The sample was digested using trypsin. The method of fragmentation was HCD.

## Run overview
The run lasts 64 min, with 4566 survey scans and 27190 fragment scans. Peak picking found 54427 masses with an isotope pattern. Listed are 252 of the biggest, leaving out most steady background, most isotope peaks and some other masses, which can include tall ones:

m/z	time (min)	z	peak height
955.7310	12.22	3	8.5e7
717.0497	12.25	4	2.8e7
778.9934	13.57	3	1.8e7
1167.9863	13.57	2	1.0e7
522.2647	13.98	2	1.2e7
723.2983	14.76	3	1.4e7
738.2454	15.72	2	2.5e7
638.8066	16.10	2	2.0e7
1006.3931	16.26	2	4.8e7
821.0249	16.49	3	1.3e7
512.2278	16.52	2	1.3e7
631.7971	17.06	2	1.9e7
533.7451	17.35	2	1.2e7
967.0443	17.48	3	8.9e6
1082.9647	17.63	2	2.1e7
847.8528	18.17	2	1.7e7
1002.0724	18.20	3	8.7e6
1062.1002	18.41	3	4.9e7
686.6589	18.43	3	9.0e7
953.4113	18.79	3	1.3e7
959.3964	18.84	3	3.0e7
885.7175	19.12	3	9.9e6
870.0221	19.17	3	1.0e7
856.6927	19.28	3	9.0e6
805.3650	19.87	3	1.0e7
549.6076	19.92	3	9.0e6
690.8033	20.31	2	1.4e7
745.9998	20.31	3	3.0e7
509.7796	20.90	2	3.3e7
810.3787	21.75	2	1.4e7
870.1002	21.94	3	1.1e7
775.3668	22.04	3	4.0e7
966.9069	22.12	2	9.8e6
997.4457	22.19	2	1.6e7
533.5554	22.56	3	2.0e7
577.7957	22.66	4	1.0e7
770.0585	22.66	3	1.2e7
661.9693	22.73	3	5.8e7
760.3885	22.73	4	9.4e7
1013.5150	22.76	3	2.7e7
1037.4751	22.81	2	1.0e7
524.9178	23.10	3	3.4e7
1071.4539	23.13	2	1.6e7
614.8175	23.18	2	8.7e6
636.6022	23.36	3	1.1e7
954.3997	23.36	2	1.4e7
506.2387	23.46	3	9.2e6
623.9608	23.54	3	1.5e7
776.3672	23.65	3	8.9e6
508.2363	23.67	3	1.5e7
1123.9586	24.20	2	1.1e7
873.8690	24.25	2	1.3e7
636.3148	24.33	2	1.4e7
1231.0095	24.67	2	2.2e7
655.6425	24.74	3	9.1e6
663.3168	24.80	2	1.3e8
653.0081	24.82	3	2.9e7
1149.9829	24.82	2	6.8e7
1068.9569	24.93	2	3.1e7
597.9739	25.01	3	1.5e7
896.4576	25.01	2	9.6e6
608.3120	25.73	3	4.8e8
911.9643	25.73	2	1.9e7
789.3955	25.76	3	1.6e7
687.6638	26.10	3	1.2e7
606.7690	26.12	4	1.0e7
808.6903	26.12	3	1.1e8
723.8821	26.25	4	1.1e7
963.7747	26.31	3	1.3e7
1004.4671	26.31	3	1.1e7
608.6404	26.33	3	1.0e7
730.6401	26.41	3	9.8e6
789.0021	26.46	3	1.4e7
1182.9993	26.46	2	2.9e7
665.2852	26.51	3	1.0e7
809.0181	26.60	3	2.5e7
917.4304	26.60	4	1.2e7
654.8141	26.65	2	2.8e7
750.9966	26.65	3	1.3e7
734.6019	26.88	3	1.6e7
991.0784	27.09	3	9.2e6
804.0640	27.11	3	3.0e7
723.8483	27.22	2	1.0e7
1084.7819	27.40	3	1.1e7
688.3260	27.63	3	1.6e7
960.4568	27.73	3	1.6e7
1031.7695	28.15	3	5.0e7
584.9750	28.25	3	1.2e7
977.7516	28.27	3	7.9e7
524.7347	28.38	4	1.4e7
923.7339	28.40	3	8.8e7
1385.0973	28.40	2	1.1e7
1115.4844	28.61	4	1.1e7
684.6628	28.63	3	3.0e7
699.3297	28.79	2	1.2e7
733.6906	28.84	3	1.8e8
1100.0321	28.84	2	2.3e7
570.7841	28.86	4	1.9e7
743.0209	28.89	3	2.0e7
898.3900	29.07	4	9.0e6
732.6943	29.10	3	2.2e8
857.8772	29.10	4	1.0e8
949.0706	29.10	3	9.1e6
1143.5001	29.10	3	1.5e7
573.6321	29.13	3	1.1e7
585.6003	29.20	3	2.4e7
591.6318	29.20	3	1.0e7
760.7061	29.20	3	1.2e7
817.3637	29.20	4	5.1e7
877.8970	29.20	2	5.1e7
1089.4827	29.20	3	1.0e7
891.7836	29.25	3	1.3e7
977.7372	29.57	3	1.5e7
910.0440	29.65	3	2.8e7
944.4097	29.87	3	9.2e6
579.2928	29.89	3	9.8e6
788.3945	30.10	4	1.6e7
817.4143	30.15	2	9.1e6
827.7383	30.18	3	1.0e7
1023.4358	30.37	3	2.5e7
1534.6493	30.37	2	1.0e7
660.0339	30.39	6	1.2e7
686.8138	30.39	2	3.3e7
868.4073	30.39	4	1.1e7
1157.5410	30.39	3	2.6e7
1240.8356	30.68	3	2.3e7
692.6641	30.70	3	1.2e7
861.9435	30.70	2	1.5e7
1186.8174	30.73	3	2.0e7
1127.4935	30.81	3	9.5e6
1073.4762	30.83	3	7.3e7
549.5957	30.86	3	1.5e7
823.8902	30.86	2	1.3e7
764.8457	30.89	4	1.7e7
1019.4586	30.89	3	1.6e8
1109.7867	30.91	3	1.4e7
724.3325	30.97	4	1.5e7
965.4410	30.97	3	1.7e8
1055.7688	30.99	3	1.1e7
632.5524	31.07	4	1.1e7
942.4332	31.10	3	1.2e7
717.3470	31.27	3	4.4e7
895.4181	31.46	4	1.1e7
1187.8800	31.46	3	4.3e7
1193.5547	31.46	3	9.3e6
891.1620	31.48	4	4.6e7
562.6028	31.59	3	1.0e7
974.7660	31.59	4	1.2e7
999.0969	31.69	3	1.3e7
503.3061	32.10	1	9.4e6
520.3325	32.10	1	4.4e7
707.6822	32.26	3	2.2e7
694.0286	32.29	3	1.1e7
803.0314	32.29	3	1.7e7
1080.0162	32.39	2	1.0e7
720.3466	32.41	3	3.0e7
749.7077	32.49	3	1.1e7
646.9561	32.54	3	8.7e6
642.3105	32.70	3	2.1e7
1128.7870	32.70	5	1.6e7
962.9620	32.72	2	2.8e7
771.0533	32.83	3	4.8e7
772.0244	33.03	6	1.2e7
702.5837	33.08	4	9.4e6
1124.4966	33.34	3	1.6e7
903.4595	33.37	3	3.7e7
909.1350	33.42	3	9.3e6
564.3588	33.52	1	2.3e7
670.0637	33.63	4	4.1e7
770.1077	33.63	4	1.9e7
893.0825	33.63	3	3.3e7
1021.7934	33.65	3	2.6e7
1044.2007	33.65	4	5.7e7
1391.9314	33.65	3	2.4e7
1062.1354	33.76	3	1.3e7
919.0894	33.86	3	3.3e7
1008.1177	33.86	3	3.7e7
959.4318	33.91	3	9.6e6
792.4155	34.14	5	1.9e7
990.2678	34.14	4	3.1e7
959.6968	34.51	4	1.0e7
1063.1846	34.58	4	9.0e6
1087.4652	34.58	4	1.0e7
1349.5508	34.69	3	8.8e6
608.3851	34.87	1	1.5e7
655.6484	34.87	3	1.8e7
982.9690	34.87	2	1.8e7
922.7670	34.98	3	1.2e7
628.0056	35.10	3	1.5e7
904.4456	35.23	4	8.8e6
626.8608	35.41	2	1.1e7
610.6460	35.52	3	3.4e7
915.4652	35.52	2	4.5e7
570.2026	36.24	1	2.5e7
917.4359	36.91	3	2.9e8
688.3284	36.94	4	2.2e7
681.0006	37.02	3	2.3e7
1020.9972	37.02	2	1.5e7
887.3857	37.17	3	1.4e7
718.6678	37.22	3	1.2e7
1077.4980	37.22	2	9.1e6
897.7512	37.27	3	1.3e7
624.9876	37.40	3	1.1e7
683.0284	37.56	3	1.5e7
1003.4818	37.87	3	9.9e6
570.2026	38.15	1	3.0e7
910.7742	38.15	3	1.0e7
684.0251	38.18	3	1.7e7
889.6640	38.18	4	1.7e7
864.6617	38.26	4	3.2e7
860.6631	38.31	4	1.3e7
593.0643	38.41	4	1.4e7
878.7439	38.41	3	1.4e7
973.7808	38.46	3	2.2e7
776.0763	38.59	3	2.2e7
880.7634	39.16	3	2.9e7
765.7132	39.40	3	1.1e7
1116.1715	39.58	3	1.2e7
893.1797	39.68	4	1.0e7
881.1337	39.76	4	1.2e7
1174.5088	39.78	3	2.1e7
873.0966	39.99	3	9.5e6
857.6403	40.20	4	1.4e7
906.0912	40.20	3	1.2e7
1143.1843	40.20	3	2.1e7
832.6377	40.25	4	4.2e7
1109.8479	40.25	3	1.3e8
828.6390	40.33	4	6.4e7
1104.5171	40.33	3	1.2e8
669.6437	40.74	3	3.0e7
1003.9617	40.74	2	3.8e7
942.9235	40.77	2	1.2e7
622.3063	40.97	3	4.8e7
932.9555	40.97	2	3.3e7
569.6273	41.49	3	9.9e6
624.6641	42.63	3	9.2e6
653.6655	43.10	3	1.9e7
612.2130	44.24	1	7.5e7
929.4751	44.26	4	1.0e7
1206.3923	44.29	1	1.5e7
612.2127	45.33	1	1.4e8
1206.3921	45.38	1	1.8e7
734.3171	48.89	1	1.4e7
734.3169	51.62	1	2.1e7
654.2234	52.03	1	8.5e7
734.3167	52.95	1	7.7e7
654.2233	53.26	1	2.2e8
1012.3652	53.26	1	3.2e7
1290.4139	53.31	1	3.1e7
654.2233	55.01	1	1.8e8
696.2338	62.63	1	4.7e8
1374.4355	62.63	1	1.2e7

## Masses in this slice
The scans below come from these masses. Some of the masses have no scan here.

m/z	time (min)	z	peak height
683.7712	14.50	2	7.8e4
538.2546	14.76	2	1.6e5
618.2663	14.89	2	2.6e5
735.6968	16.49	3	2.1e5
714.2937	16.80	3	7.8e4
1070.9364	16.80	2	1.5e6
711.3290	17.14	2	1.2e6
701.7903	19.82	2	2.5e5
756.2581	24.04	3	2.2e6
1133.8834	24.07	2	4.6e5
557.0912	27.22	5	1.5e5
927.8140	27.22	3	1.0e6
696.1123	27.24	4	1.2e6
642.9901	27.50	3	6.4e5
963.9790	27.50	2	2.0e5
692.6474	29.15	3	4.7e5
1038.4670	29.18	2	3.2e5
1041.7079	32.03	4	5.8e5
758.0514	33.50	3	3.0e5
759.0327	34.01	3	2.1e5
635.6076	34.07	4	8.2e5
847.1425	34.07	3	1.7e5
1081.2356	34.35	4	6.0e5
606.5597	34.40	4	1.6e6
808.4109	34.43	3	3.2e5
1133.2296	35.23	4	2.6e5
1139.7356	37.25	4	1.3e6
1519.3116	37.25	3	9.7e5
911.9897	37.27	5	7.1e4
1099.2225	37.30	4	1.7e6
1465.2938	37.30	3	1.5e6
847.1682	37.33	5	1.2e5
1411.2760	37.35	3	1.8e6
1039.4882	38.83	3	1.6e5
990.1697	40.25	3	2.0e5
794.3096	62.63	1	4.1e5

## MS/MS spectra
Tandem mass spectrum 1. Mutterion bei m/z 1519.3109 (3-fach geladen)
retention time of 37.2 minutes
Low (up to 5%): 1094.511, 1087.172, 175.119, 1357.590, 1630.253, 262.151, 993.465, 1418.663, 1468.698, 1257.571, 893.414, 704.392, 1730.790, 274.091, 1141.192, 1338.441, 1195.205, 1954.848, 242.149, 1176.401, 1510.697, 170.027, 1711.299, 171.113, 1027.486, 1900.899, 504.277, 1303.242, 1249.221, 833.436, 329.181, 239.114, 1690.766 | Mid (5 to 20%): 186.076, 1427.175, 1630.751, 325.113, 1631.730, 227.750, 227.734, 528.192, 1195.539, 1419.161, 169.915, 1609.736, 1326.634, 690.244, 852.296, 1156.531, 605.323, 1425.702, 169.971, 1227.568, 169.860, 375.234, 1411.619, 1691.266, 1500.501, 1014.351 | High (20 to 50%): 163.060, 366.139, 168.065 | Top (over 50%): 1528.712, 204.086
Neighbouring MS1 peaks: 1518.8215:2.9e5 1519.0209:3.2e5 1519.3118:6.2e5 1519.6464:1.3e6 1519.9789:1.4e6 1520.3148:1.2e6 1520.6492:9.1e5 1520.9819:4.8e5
Peaks accounted for: 168.065: HexNAc-2H2O; 171.113: b2; 175.119: y1; 186.076: HexNAc-H2O; 204.086: HexNAc; 239.114: internal TH; 242.149: b3; 262.151: y2; 329.181: b4; 366.139: HexHexNAc; 375.234: y3; 504.277: y4; 528.192: Hex2HexNAc; 605.323: y5; 704.392: y6; 833.436: y7; 993.465: y8; 1027.486: b10; 1087.172: Y2+++; 1094.511: y9; 1141.192: Y3+++; 1156.531: b11; 1195.205: Y4+++; 1195.539: Y4+++ isotope; 1227.568: b12; 1249.221: Y5+++; 1257.571: y10; 1326.634: b13; 1411.619: y12-NH3; 1425.702: b14; 1427.175: Y0++; 1528.712: Y1++; 1609.736: y14-NH3; 1630.253: Y2++; 1630.751: Y2++ isotope
Proposed peptide: GIASLTMDTHEAVVGNYTC(cam)EVTELSR with an N-glycan of about 1703 Da, composition not settled
Certainty: 0.90

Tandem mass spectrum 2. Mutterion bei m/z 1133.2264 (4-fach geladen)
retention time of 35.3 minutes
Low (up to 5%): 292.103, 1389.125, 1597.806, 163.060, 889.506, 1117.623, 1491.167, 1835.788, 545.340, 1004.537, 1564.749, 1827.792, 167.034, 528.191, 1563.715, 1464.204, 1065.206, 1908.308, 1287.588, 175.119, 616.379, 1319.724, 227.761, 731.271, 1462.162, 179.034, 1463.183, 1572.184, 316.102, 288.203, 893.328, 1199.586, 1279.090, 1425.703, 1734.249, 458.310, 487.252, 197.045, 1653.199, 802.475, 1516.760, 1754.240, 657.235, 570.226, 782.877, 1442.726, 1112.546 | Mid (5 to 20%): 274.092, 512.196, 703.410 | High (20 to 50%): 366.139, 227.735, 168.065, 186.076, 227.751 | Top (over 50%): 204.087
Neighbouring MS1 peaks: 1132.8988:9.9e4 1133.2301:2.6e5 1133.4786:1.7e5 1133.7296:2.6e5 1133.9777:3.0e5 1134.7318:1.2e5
Peaks accounted for: 168.065: HexNAc-2H2O; 175.119: y1; 186.076: HexNAc-H2O; 204.087: HexNAc; 288.203: y2; 366.139: HexHexNAc; 458.310: y4; 512.196: HexHexNAcFuc; 528.191: Hex2HexNAc; 545.340: y5; 616.379: y6; 703.410: y7; 802.475: y8; 889.506: y9; 1004.537: y10; 1117.623: y11; 1287.588: Y0++; 1319.724: y13; 1389.125: Y1++; 1462.162: Y1+Fuc++
Proposed peptide: DEDGGTYTC(cam)AANTTLDSVSASAVLR carrying about 1956 Da of N-glycan of unsettled composition
Certainty: 0.90

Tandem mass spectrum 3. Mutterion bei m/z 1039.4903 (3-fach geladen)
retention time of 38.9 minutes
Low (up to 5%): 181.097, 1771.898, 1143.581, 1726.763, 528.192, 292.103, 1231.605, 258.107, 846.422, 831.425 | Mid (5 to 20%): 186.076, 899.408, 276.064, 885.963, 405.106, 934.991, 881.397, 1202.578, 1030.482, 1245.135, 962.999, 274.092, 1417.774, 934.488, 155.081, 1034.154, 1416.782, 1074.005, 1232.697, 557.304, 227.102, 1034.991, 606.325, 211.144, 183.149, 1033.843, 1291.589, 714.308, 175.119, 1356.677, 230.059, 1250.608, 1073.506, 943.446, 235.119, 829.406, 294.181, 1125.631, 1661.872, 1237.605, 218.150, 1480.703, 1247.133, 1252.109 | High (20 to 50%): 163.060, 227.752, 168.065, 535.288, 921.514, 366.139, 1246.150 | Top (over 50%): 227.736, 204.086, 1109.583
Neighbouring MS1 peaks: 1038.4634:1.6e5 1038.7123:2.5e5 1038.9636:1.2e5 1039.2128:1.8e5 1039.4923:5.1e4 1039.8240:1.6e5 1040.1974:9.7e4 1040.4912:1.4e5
Peaks accounted for: 218.150: y2; 276.064: b2; 405.106: b3; 535.288: y5; 606.325: y6; 714.308: b6; 943.446: y9; 1030.482: y10; 1034.991: b20-H2O++; 1073.506: y21++; 1074.005: y21++ isotope; 1143.581: y11; 1291.589: b25++; 1356.677: y27++
Proposed peptide: C(cam)DEPLVSGLPHVSFSSSSSLSSSYAPGYAK
Certainty: 0.90

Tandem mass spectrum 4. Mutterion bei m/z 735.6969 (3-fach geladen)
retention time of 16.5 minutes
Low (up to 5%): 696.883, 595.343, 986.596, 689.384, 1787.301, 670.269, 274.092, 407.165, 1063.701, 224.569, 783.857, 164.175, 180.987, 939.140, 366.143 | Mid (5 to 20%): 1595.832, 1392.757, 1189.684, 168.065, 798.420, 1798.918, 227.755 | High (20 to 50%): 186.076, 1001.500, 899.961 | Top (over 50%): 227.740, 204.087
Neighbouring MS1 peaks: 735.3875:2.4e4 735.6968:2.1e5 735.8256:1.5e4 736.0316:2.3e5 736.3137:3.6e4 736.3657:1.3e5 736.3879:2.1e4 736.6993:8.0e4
Peaks accounted for: 696.883: y11++; 899.961: y14++; 1392.757: y11; 1798.918: y14
Proposed peptide: QMFFQMQELPQLWHVSR
Certainty: 0.60

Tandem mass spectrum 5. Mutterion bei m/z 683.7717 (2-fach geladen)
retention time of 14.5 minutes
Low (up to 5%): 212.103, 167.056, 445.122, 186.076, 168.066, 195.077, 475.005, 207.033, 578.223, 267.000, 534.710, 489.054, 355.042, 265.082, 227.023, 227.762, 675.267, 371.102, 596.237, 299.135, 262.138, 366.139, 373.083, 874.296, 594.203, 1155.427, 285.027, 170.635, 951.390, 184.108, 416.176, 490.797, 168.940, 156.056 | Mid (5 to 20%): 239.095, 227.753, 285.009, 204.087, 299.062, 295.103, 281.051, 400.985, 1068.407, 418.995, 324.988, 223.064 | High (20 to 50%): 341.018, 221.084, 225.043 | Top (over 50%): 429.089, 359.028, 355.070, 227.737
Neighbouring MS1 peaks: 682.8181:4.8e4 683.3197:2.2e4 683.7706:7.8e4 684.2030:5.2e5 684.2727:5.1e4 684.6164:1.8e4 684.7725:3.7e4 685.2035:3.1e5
Peaks accounted for: 184.108: a2; 195.077: b2-NH3; 212.103: b2; 262.138: y2; 299.135: b3; 534.710: y9++; 578.223: y10++; 596.237: y5; 675.267: precursor-NH3++; 1068.407: y9; 1155.427: y10
Proposed peptide: NPSPSC(cam)QC(cam)SSDK
Certainty: 0.90

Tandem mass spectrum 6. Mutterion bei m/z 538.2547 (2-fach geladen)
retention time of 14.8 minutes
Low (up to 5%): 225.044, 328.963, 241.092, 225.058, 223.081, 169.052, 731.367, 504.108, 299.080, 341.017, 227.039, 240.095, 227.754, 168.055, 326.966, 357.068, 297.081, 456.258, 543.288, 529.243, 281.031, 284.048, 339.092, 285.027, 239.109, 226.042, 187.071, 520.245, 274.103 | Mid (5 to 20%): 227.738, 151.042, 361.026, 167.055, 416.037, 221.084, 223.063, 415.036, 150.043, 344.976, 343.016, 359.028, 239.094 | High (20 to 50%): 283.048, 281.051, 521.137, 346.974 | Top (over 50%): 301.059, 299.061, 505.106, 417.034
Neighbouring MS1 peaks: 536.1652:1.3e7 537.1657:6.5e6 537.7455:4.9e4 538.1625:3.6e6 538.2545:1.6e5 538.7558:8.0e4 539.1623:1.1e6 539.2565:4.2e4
Peaks accounted for: 187.071: b2; 274.103: b3; 456.258: y4; 529.243: precursor-H2O++; 543.288: y5; 731.367: y7
Proposed peptide: ADSASTSPSPR
Certainty: 0.90

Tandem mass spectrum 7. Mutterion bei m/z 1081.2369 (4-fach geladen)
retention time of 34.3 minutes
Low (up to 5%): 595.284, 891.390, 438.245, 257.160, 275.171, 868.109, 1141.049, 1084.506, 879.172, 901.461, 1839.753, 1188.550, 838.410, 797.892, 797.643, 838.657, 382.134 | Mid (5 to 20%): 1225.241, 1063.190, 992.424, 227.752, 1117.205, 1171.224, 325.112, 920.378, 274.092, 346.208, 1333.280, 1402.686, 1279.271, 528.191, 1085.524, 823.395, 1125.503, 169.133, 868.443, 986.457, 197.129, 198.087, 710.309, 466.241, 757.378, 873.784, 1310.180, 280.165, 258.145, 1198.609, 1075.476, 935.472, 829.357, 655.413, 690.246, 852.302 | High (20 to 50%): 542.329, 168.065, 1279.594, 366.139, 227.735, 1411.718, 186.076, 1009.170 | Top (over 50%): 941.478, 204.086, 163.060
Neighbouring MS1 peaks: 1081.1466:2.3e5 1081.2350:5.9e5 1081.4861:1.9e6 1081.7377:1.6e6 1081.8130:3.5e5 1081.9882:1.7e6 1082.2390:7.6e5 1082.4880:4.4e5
Peaks accounted for: 168.065: HexNAc-2H2O; 169.133: internal PV-CO; 186.076: HexNAc-H2O; 197.129: internal PV; 198.087: b3-H2O; 204.086: HexNAc; 257.160: y2-H2O; 258.145: y2-NH3; 275.171: y2; 346.208: y3; 366.139: HexHexNAc; 382.134: internal HED; 438.245: a5; 466.241: b5; 528.191: Hex2HexNAc; 542.329: y5; 595.284: b6; 655.413: y6; 710.309: b7; 797.643: Y3++++; 797.892: Y3++++ isotope; 823.395: b8; 873.784: Y0+++; 941.478: Y1+++; 986.457: b9; 1009.170: Y2+++; 1063.190: Y3+++; 1085.524: b10; 1117.205: Y4+++; 1171.224: Y5+++; 1198.609: b11; 1310.180: Y0++; 1411.718: Y1++
Proposed peptide: GSALHEDIYVLHDNGTLEIPVAQK plus an N-glycan near 1703 Da; its composition is open
Certainty: 0.90

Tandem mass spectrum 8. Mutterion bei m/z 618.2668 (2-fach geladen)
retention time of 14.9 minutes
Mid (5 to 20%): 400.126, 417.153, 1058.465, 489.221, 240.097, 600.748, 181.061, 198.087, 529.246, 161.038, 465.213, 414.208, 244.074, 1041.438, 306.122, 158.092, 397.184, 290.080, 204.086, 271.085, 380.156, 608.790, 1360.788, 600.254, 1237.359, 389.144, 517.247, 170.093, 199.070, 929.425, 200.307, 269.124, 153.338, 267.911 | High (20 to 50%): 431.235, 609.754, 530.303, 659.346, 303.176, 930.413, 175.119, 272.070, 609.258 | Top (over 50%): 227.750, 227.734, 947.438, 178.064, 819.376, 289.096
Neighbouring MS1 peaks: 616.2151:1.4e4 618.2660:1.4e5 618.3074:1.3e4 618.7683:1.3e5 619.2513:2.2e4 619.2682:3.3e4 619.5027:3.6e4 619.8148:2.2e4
Peaks accounted for: 158.092: y1-NH3; 175.119: y1; 271.085: b2-H2O; 272.070: b2-NH3; 289.096: b2; 290.080: internal C(cam)E; 303.176: y2; 400.126: b3-NH3; 414.208: y3-NH3; 417.153: b3; 431.235: y3; 465.213: y7-H2O++; 529.246: y8-H2O++; 530.303: y4; 609.258: precursor-H2O++; 609.754: precursor-NH3++; 659.346: y5; 819.376: y6; 929.425: y7-H2O; 930.413: y7-NH3; 947.438: y7; 1058.465: y8-NH3
Proposed peptide: C(cam)QQC(cam)EVQQR
Certainty: 0.99

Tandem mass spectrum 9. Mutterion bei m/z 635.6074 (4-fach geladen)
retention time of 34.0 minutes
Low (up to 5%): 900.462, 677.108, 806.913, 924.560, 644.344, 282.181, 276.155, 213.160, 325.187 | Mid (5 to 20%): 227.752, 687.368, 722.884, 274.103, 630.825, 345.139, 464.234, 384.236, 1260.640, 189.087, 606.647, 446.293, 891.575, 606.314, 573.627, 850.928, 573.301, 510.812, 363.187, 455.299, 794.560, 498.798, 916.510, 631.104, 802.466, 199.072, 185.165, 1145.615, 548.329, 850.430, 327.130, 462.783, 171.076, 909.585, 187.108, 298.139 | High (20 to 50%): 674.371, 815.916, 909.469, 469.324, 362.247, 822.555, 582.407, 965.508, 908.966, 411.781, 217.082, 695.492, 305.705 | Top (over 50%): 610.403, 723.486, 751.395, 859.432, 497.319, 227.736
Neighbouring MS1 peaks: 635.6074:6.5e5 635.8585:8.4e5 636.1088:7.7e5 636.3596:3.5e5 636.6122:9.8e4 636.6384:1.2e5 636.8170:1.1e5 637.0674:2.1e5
Peaks accounted for: 171.076: internal TS-H2O; 185.165: internal IV-CO; 187.108: internal VS; 189.087: internal TS; 199.072: internal SE-H2O; 213.160: internal IV; 217.082: internal SE; 274.103: internal SEG; 276.155: y2; 305.705: b5++; 327.130: internal DTQ-H2O; 345.139: internal DTQ; 362.247: b6++; 363.187: y3; 384.236: b3; 411.781: b7++; 446.293: b8-H2O++; 455.299: b8++; 464.234: y4; 469.324: a4; 497.319: b4; 510.812: b9-H2O++; 548.329: b10++; 582.407: a5; 606.314: y17+++; 606.647: y17+++ isotope; 610.403: b5; 630.825: y11++; 631.104: precursor-H2O++++; 674.371: y6; 687.368: y12++; 695.492: a6; 722.884: y13++; 723.486: b6; 751.395: y14++; 794.560: a7; 802.466: y7; 806.913: y15-H2O++; 815.916: y15++; 822.555: b7; 850.430: y16-H2O++; 850.928: y16-H2O++ isotope; 859.432: y16++; 891.575: b8-H2O; 908.966: y17++; 909.469: y17++ isotope; 909.585: b8; 916.510: y8; 965.508: y18++; 1145.615: y10; 1260.640: y11
Proposed peptide: RLNIIIVSEGAIDTQNKPITSEK
Certainty: 0.99

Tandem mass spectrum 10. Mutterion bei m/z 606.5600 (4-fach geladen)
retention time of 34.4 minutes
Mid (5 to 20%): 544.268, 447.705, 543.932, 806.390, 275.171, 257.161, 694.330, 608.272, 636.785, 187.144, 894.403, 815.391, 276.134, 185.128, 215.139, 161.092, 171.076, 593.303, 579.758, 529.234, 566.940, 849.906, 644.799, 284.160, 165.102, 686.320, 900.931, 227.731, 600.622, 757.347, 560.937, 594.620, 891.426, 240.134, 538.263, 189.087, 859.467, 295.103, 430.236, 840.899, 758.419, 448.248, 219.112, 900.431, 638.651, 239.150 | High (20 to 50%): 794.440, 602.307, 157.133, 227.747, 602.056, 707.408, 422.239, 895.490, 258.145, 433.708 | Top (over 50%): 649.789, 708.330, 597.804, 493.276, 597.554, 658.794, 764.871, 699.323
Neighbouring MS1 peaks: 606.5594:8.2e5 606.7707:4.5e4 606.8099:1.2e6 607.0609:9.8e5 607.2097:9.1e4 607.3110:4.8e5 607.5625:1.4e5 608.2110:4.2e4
Peaks accounted for: 157.133: a2; 161.092: internal TS-CO; 171.076: internal TS-H2O; 185.128: b2; 187.144: internal LT-CO; 189.087: internal TS; 215.139: internal LT; 219.112: internal AF; 257.161: y2-H2O; 258.145: y2-NH3; 275.171: y2; 276.134: internal FQ; 422.239: y3; 447.705: b7++; 448.248: y8++; 493.276: y4; 529.234: b8++; 543.932: b14+++; 544.268: b14+++ isotope; 579.758: b9++; 602.056: precursor-H2O++++; 602.307: precursor-NH3++++; 608.272: b10++; 649.789: b11-H2O++; 658.794: b11++; 699.323: b12-H2O++; 707.408: y6; 708.330: b12++; 757.347: b6; 764.871: b13++; 794.440: y7; 806.390: b14-H2O++; 815.391: b14++; 849.906: b15-H2O++; 894.403: b7; 895.490: y8; 900.431: b16-H2O++; 900.931: b16-H2O++ isotope
Proposed peptide: AIQHC(cam)FHYTGTVLTSTLAFQK
Certainty: 0.99

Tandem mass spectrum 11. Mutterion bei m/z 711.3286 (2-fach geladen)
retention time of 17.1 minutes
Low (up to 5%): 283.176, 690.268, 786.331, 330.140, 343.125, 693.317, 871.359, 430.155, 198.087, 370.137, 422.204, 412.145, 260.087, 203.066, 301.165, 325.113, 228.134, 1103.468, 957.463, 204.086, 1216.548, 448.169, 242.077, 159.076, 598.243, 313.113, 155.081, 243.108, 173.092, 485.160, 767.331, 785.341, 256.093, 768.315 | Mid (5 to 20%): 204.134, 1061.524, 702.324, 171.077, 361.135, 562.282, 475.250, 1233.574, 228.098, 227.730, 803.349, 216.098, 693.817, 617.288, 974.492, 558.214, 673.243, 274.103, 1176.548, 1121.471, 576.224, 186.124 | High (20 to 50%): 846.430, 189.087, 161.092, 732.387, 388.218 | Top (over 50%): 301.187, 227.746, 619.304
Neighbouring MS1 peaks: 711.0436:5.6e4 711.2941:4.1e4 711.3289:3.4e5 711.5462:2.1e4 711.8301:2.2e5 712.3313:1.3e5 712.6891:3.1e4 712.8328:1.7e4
Peaks accounted for: 155.081: internal PG; 159.076: internal TG; 161.092: a2; 171.077: b2-H2O; 186.124: y2-H2O; 189.087: b2; 198.087: internal SQ-H2O; 203.066: internal DS; 204.134: y2; 216.098: internal SQ; 228.098: b3-H2O; 228.134: internal NL; 242.077: internal GDS-H2O; 243.108: internal QN; 256.093: internal TGD-H2O; 260.087: internal GDS; 274.103: internal TGD; 283.176: y3-H2O; 301.187: y3; 330.140: internal SQN; 343.125: b4-H2O; 361.135: b4; 388.218: y4; 430.155: b5-H2O; 448.169: b5; 475.250: y5; 558.214: b6-H2O; 562.282: y6; 576.224: b6; 617.288: y13++; 619.304: y7; 673.243: b7-NH3; 690.268: b7; 702.324: precursor-H2O++; 732.387: y8; 785.341: b8-H2O; 786.331: b8-NH3; 803.349: b8; 846.430: y9; 957.463: y10-NH3; 974.492: y10; 1061.524: y11; 1103.468: b12-H2O; 1121.471: b12; 1176.548: y12; 1216.548: y13-NH3; 1233.574: y13
Proposed peptide: STGDSQNLGSSSPGK
Certainty: 0.99

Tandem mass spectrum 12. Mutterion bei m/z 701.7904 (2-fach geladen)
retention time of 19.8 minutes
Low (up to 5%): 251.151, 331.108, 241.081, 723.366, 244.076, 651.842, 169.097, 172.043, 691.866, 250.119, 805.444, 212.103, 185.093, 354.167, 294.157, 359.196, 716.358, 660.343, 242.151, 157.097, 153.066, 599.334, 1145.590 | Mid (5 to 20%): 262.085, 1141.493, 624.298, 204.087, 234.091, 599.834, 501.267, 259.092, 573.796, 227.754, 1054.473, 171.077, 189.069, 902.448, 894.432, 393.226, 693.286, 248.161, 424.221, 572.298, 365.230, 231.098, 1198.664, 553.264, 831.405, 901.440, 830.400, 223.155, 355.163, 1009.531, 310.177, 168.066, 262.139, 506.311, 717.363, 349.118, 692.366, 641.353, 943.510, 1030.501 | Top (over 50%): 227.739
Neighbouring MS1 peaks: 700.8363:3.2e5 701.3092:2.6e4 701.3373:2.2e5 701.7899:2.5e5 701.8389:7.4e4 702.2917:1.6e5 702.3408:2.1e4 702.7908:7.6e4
Peaks accounted for: 234.091: a2; 244.076: b2-H2O; 262.085: b2; 310.177: y2; 331.108: b3-H2O; 349.118: b3; 424.221: y3; 553.264: y4; 624.298: y5; 723.366: y6; 894.432: y8; 1054.473: y9; 1141.493: y10
Proposed peptide: C(cam)TSC(cam)GNVAENYK
Certainty: 0.99
Likely co-fragmented peptide: EELQANGSAPAADK, 2+, precursor 700.84. Ions: 259.092: b2; 262.139: y2; 501.267: y5; 716.358: y8; 830.400: y9; 901.440: y10

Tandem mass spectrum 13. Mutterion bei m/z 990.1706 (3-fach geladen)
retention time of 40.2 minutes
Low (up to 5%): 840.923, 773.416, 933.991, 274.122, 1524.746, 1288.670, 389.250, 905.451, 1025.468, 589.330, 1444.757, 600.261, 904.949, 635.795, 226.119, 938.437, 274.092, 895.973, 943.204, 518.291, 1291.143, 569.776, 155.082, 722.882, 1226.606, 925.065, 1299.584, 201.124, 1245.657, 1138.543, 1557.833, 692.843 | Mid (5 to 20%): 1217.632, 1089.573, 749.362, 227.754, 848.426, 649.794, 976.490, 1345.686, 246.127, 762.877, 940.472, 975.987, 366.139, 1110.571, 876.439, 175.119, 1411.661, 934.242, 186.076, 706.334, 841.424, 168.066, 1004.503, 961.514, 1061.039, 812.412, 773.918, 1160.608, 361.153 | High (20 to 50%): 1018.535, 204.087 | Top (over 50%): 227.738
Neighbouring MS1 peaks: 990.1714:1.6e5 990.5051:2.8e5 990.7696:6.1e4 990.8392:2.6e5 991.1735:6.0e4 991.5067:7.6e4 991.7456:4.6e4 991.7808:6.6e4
Peaks accounted for: 175.119: y1; 201.124: internal IS; 246.127: a2; 274.122: b2; 361.153: b3; 389.250: y3; 518.291: y4; 589.330: y5; 600.261: b12++; 649.794: b13++; 706.334: b14++; 722.882: y15++; 749.362: y6; 762.877: b15++; 812.412: b16++; 840.923: b17++; 841.424: b17++ isotope; 848.426: y7; 876.439: b18++; 904.949: b19++; 905.451: b19++ isotope; 940.472: b20++; 961.514: y8; 975.987: b21++; 976.490: b21++ isotope; 1004.503: b22++; 1018.535: y9; 1061.039: b23++; 1089.573: y10; 1110.571: b24++; 1160.608: y11; 1217.632: y12; 1288.670: y13; 1345.686: y14; 1411.661: b14; 1444.757: y15; 1524.746: b15; 1557.833: y16
Proposed peptide: C(cam)ISPSAGHSSTNVLIVGAGAAGLVC(cam)AETLR
Certainty: 0.99

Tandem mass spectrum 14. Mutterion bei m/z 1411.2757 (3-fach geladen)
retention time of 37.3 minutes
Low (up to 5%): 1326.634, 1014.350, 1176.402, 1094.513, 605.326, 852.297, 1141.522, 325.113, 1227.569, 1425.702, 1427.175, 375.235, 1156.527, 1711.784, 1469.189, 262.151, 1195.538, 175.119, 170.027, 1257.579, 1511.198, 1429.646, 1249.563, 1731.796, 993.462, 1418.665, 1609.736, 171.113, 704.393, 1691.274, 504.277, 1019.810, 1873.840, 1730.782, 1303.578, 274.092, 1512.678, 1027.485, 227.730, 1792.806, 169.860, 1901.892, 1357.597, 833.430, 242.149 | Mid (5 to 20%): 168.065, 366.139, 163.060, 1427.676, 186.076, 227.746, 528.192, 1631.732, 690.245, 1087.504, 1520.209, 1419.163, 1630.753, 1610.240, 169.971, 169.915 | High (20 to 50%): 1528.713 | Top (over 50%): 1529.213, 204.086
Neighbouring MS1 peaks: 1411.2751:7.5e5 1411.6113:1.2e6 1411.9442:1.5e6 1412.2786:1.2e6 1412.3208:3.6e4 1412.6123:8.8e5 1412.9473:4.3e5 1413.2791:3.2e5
Peaks accounted for: 168.065: HexNAc-2H2O; 171.113: b2; 175.119: y1; 186.076: HexNAc-H2O; 204.086: HexNAc; 242.149: b3; 262.151: y2; 366.139: HexHexNAc; 375.235: y3; 504.277: y4; 528.192: Hex2HexNAc; 605.326: y5; 704.393: y6; 833.430: y7; 993.462: y8; 1027.485: b10; 1094.513: y9; 1156.527: b11; 1227.569: b12; 1257.579: y10; 1326.634: b13; 1425.702: b14; 1427.175: Y0++; 1528.713: Y1++; 1529.213: Y1++ isotope; 1609.736: y14-NH3
Proposed peptide: GIASLTMDTHEAVVGN(HexNAc2Hex6)YTC(cam)EVTELSR
Certainty: 0.90

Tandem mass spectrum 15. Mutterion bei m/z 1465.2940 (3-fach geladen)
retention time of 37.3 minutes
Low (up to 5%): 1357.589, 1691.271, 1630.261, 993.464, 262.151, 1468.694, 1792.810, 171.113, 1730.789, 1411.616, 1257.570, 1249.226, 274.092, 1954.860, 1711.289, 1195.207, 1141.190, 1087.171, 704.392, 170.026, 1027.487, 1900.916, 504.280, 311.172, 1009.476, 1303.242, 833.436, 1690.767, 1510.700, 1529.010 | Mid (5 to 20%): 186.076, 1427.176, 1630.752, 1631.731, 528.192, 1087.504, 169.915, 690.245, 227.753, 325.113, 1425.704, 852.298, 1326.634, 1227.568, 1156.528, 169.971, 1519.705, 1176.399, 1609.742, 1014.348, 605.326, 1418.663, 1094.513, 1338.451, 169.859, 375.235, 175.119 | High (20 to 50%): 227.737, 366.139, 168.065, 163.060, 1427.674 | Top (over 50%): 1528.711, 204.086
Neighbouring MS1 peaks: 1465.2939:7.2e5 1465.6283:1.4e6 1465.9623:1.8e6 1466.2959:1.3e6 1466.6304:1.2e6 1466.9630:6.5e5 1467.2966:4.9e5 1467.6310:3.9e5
Peaks accounted for: 168.065: HexNAc-2H2O; 171.113: b2; 175.119: y1; 186.076: HexNAc-H2O; 204.086: HexNAc; 262.151: y2; 311.172: b4-H2O; 366.139: HexHexNAc; 375.235: y3; 504.280: y4; 528.192: Hex2HexNAc; 605.326: y5; 704.392: y6; 833.436: y7; 993.464: y8; 1009.476: b10-H2O; 1027.487: b10; 1087.171: Y2+++; 1087.504: Y2+++ isotope; 1094.513: y9; 1141.190: Y3+++; 1156.528: b11; 1195.207: Y4+++; 1227.568: b12; 1249.226: Y5+++; 1257.570: y10; 1326.634: b13; 1411.616: y12-NH3; 1425.704: b14; 1427.176: Y0++; 1427.674: Y0++ isotope; 1528.711: Y1++; 1609.742: y14-NH3; 1630.261: Y2++; 1630.752: Y2++ isotope; 1711.289: Y3++
Proposed peptide: GIASLTMDTHEAVVGN(HexNAc2Hex7)YTC(cam)EVTELSR
Certainty: 0.90

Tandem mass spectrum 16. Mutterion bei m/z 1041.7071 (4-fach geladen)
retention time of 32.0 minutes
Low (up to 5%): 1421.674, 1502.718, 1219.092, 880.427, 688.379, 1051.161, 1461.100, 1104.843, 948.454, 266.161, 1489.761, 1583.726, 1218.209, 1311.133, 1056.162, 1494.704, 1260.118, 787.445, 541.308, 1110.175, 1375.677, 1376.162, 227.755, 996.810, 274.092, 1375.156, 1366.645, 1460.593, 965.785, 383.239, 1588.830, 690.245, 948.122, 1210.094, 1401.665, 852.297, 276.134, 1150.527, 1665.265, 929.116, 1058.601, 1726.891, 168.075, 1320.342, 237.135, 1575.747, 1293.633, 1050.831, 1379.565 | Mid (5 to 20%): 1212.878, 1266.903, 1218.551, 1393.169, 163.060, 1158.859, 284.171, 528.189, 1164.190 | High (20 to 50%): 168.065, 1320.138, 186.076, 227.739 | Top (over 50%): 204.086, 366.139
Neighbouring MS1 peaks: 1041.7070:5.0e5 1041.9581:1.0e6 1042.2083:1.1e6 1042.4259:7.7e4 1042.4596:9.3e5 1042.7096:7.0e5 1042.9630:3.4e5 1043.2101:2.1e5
Peaks accounted for: 168.065: HexNAc-2H2O; 186.076: HexNAc-H2O; 204.086: HexNAc; 237.135: internal HV; 266.161: y2-H2O; 276.134: b2; 284.171: y2; 366.139: HexHexNAc; 383.239: y3; 528.189: Hex2HexNAc; 541.308: y5; 688.379: y6; 787.445: y7; 880.427: Y1+++; 929.116: Y1+Fuc+++; 948.122: Y2+++; 948.454: b17++; 996.810: Y2+Fuc+++; 1056.162: Y4+++; 1058.601: y10; 1110.175: Y5+++; 1320.138: Y1++; 1393.169: Y1+Fuc++; 1421.674: Y2++; 1489.761: y14; 1494.704: Y2+Fuc++; 1502.718: Y3++; 1583.726: Y4++; 1588.830: y15
Proposed peptide: FQN(HexNAc3Hex6Fuc1)SSFHVNSETGTLVFSAVHK
Certainty: 0.90

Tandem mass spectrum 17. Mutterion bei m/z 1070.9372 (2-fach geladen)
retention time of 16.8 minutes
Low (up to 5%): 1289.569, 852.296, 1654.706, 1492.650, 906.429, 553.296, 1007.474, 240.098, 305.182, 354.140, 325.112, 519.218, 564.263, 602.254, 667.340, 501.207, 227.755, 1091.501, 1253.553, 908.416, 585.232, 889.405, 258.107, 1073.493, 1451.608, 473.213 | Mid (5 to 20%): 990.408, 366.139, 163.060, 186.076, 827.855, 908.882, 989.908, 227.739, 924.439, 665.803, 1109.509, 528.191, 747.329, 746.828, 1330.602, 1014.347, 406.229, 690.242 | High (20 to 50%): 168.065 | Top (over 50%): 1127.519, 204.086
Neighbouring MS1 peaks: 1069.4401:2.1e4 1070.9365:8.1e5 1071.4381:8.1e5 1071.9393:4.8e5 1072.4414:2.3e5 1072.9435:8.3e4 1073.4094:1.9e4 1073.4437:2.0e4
Peaks accounted for: 168.065: HexNAc-2H2O; 186.076: HexNAc-H2O; 204.086: HexNAc; 240.098: b2-H2O; 258.107: b2; 305.182: y3; 354.140: b3-H2O; 366.139: HexHexNAc; 406.229: y4; 501.207: b4-H2O; 519.218: b4; 528.191: Hex2HexNAc; 553.296: y5; 564.263: Y1++; 602.254: b5-H2O; 665.803: Y2++; 667.340: y6; 746.828: Y3++; 747.329: Y3++ isotope; 827.855: Y4++; 908.882: Y5++; 924.439: Y0; 1127.519: Y1; 1330.602: Y2; 1492.650: Y3; 1654.706: Y4
Proposed peptide: EQN(HexNAc2Hex5)FTSAK
Certainty: 0.90

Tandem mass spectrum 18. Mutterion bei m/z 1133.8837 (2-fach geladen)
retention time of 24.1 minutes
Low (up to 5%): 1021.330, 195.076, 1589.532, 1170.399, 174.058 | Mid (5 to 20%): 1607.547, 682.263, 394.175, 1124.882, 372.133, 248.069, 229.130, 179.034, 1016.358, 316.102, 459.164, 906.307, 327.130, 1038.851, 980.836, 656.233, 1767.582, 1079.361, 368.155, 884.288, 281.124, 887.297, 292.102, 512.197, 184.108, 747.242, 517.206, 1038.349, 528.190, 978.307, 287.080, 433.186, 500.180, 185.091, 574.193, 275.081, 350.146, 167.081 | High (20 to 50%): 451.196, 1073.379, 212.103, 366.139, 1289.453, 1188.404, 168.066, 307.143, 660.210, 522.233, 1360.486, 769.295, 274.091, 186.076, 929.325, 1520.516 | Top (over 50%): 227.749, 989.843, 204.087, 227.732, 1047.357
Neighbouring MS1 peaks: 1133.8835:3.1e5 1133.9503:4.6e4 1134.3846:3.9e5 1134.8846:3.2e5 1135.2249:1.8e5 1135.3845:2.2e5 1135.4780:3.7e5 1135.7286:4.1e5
Peaks accounted for: 174.058: b1; 184.108: internal PN-CO; 212.103: internal PN; 248.069: internal C(cam)S; 275.081: internal NC(cam); 307.143: y2; 327.130: internal DPN; 372.133: internal PNC(cam); 394.175: y3; 433.186: y4-H2O; 451.196: y4; 459.164: internal PNC(cam)S; 500.180: b4; 522.233: y5; 528.190: y10-H2O++; 660.210: b5; 682.263: y6; 747.242: b6; 769.295: y7; 884.288: y16++; 929.325: y8; 978.307: b8; 980.836: y18-H2O++; 989.843: y18++; 1016.358: y9; 1038.349: y19-H2O++; 1038.851: y19-NH3++; 1047.357: y19++; 1073.379: y10; 1079.361: b9; 1124.882: precursor-H2O++; 1170.399: y11-H2O; 1188.404: y11; 1289.453: y12; 1360.486: y13; 1520.516: y14; 1589.532: y15-H2O; 1607.547: y15; 1767.582: y16
Proposed peptide: (ac)-MDPNC(cam)SC(cam)ATDGSC(cam)SC(cam)AGSC(cam)K
Certainty: 0.99

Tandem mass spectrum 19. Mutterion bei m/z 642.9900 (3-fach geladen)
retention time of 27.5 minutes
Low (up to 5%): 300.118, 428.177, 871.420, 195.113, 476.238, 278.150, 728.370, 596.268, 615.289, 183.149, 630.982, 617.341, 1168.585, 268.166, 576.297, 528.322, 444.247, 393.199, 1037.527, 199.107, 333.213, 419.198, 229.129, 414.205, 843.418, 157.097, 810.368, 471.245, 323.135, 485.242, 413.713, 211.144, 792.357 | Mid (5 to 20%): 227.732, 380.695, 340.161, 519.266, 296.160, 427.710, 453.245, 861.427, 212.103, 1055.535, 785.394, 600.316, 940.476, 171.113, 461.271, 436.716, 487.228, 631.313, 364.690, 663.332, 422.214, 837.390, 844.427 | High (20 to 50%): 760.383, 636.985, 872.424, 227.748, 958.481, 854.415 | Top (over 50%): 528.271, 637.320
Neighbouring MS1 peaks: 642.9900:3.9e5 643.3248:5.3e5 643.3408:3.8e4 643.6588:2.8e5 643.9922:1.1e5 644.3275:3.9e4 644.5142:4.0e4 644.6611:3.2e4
Peaks accounted for: 171.113: internal PT-CO; 183.149: a2; 195.113: internal PP; 199.107: internal PT; 211.144: b2; 212.103: internal PN; 278.150: internal PPT-H2O; 296.160: internal PPT; 300.118: internal PSD; 333.213: y3; 340.161: internal PNQ; 380.695: y7++; 422.214: y8-H2O++; 428.177: internal PSDQ; 444.247: y4-NH3; 453.245: b4; 461.271: y4; 487.228: internal PNQF; 519.266: y10-H2O++; 528.271: y10++; 576.297: y5; 600.316: b5; 615.289: internal PNQFQ; 636.985: precursor-H2O+++; 637.320: precursor-H2O+++ isotope; 663.332: y6; 728.370: b6; 760.383: y7; 785.394: b7; 843.418: y8-H2O; 844.427: a8; 854.415: b8-H2O; 861.427: y8; 872.424: b8; 940.476: y9-H2O; 958.481: y9; 1037.527: y10-H2O; 1055.535: y10
Proposed peptide: IPNQFQGSPPTPSDQSVK
Certainty: 0.98

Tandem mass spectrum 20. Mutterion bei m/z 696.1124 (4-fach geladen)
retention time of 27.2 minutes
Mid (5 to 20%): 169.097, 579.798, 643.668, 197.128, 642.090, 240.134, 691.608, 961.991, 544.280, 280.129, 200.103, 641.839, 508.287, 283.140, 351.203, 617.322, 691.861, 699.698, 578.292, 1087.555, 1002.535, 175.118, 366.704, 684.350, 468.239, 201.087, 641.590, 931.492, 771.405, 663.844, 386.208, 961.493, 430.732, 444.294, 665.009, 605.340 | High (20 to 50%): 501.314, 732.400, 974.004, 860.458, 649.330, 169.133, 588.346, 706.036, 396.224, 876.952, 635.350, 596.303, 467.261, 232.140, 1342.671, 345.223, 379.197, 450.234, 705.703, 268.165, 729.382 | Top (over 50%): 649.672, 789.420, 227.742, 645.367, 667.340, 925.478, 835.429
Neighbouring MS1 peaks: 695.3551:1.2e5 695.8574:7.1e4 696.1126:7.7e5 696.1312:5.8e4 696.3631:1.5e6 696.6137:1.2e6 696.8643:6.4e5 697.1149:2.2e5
Peaks accounted for: 169.097: internal AP; 169.133: internal PV-CO; 175.118: y1; 197.128: internal PV; 200.103: internal AQ; 201.087: b2; 232.140: y2; 240.134: internal APA; 268.165: internal APV; 280.129: b3-H2O; 283.140: internal PGQ; 345.223: y3; 366.704: y8++; 379.197: b4-H2O; 386.208: y9-H2O++; 396.224: internal PVAQ; 430.732: y10++; 444.294: y4; 450.234: b5-H2O; 467.261: internal PVAQA; 501.314: y5; 508.287: internal PPGQK; 578.292: b6-H2O; 588.346: y6; 596.303: b6; 605.340: internal PPPGQK; 617.322: y21+++; 645.367: y7; 649.330: b7-H2O; 649.672: y22+++; 667.340: b7; 691.608: precursor-H2O++++; 691.861: precursor-NH3++++; 705.703: y24+++; 706.036: y24+++ isotope; 729.382: y25+++; 732.400: y8; 771.405: y9-H2O; 789.420: y9; 835.429: b9; 860.458: y10; 876.952: y20++; 925.478: y21++; 931.492: y11; 961.493: b21++; 961.991: b21++ isotope; 974.004: y22++; 1002.535: y12; 1342.671: y16
Proposed peptide: EAPVAQAPAPPPGQKPAGDAAAGSGSGVLGR
Certainty: 0.99

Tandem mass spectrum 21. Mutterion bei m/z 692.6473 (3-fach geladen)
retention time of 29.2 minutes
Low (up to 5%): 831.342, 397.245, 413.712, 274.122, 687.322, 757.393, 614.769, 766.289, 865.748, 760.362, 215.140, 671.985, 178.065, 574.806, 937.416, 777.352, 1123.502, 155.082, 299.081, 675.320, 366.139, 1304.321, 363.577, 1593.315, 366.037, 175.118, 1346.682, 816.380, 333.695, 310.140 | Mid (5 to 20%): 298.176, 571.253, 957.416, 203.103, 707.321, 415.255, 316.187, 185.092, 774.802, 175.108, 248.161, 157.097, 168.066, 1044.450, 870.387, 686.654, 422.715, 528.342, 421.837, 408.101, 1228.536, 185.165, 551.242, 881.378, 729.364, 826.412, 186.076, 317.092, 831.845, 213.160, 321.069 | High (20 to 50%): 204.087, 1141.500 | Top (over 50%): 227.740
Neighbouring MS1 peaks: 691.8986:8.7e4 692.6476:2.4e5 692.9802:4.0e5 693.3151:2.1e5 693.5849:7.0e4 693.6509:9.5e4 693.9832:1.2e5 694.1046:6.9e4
Peaks accounted for: 175.108: a2; 185.092: b2-H2O; 185.165: internal IV-CO; 203.103: b2; 213.160: internal IV; 215.140: internal TI; 248.161: y2; 274.122: internal IC(cam); 298.176: b3-H2O; 316.187: b3; 321.069: internal C(cam)C(cam); 397.245: b4-H2O; 408.101: internal C(cam)C(cam)S; 415.255: b4; 528.342: b5; 571.253: y10++; 614.769: y11++; 707.321: y6; 766.289: y13-NH3++; 774.802: y13++; 831.342: y14++; 831.845: y14++ isotope; 870.387: y7; 937.416: y16++; 957.416: y8; 1044.450: y9; 1123.502: y10-H2O; 1141.500: y10; 1228.536: y11
Proposed peptide: TTIVIC(cam)C(cam)SPSSYNESETK
Certainty: 0.99

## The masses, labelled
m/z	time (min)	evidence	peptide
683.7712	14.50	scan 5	NPSPSC(cam)QC(cam)SSDK
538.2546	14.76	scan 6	ADSASTSPSPR
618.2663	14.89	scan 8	C(cam)QQC(cam)EVQQR
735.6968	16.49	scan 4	QMFFQMQELPQLWHVSR (uncertain)
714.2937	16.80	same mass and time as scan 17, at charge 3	EQN(HexNAc2Hex5)FTSAK
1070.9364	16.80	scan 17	EQN(HexNAc2Hex5)FTSAK
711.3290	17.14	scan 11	STGDSQNLGSSSPGK
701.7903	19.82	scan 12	C(cam)TSC(cam)GNVAENYK
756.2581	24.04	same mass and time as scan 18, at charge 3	(ac)-MDPNC(cam)SC(cam)ATDGSC(cam)SC(cam)AGSC(cam)K
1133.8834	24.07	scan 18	(ac)-MDPNC(cam)SC(cam)ATDGSC(cam)SC(cam)AGSC(cam)K
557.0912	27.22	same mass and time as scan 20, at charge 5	EAPVAQAPAPPPGQKPAGDAAAGSGSGVLGR
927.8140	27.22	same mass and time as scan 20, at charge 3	EAPVAQAPAPPPGQKPAGDAAAGSGSGVLGR
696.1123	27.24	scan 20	EAPVAQAPAPPPGQKPAGDAAAGSGSGVLGR
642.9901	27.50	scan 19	IPNQFQGSPPTPSDQSVK
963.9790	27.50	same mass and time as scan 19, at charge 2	IPNQFQGSPPTPSDQSVK
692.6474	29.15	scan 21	TTIVIC(cam)C(cam)SPSSYNESETK
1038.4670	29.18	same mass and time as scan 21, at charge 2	TTIVIC(cam)C(cam)SPSSYNESETK
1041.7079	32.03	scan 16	FQN(HexNAc3Hex6Fuc1)SSFHVNSETGTLVFSAVHK
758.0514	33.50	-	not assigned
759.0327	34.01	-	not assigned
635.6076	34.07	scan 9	RLNIIIVSEGAIDTQNKPITSEK
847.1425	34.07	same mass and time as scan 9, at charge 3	RLNIIIVSEGAIDTQNKPITSEK
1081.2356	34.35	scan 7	GSALHEDIYVLHDNGTLEIPVAQK carrying about 1703 Da of N-glycan of unsettled composition
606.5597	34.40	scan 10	AIQHC(cam)FHYTGTVLTSTLAFQK
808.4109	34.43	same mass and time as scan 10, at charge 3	AIQHC(cam)FHYTGTVLTSTLAFQK
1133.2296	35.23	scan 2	DEDGGTYTC(cam)AANTTLDSVSASAVLR carrying about 1956 Da of N-glycan of unsettled composition
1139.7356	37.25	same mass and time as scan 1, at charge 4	GIASLTMDTHEAVVGNYTC(cam)EVTELSR carrying about 1703 Da of N-glycan of unsettled composition
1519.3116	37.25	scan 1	GIASLTMDTHEAVVGNYTC(cam)EVTELSR plus an N-glycan near 1703 Da; its composition is open
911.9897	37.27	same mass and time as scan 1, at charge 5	GIASLTMDTHEAVVGNYTC(cam)EVTELSR carrying about 1703 Da of N-glycan of unsettled composition
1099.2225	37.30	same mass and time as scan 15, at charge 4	GIASLTMDTHEAVVGN(HexNAc2Hex7)YTC(cam)EVTELSR
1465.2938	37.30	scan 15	GIASLTMDTHEAVVGN(HexNAc2Hex7)YTC(cam)EVTELSR
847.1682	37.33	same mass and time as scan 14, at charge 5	GIASLTMDTHEAVVGN(HexNAc2Hex6)YTC(cam)EVTELSR
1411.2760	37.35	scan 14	GIASLTMDTHEAVVGN(HexNAc2Hex6)YTC(cam)EVTELSR
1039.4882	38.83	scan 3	C(cam)DEPLVSGLPHVSFSSSSSLSSSYAPGYAK
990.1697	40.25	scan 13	C(cam)ISPSAGHSSTNVLIVGAGAAGLVC(cam)AETLR
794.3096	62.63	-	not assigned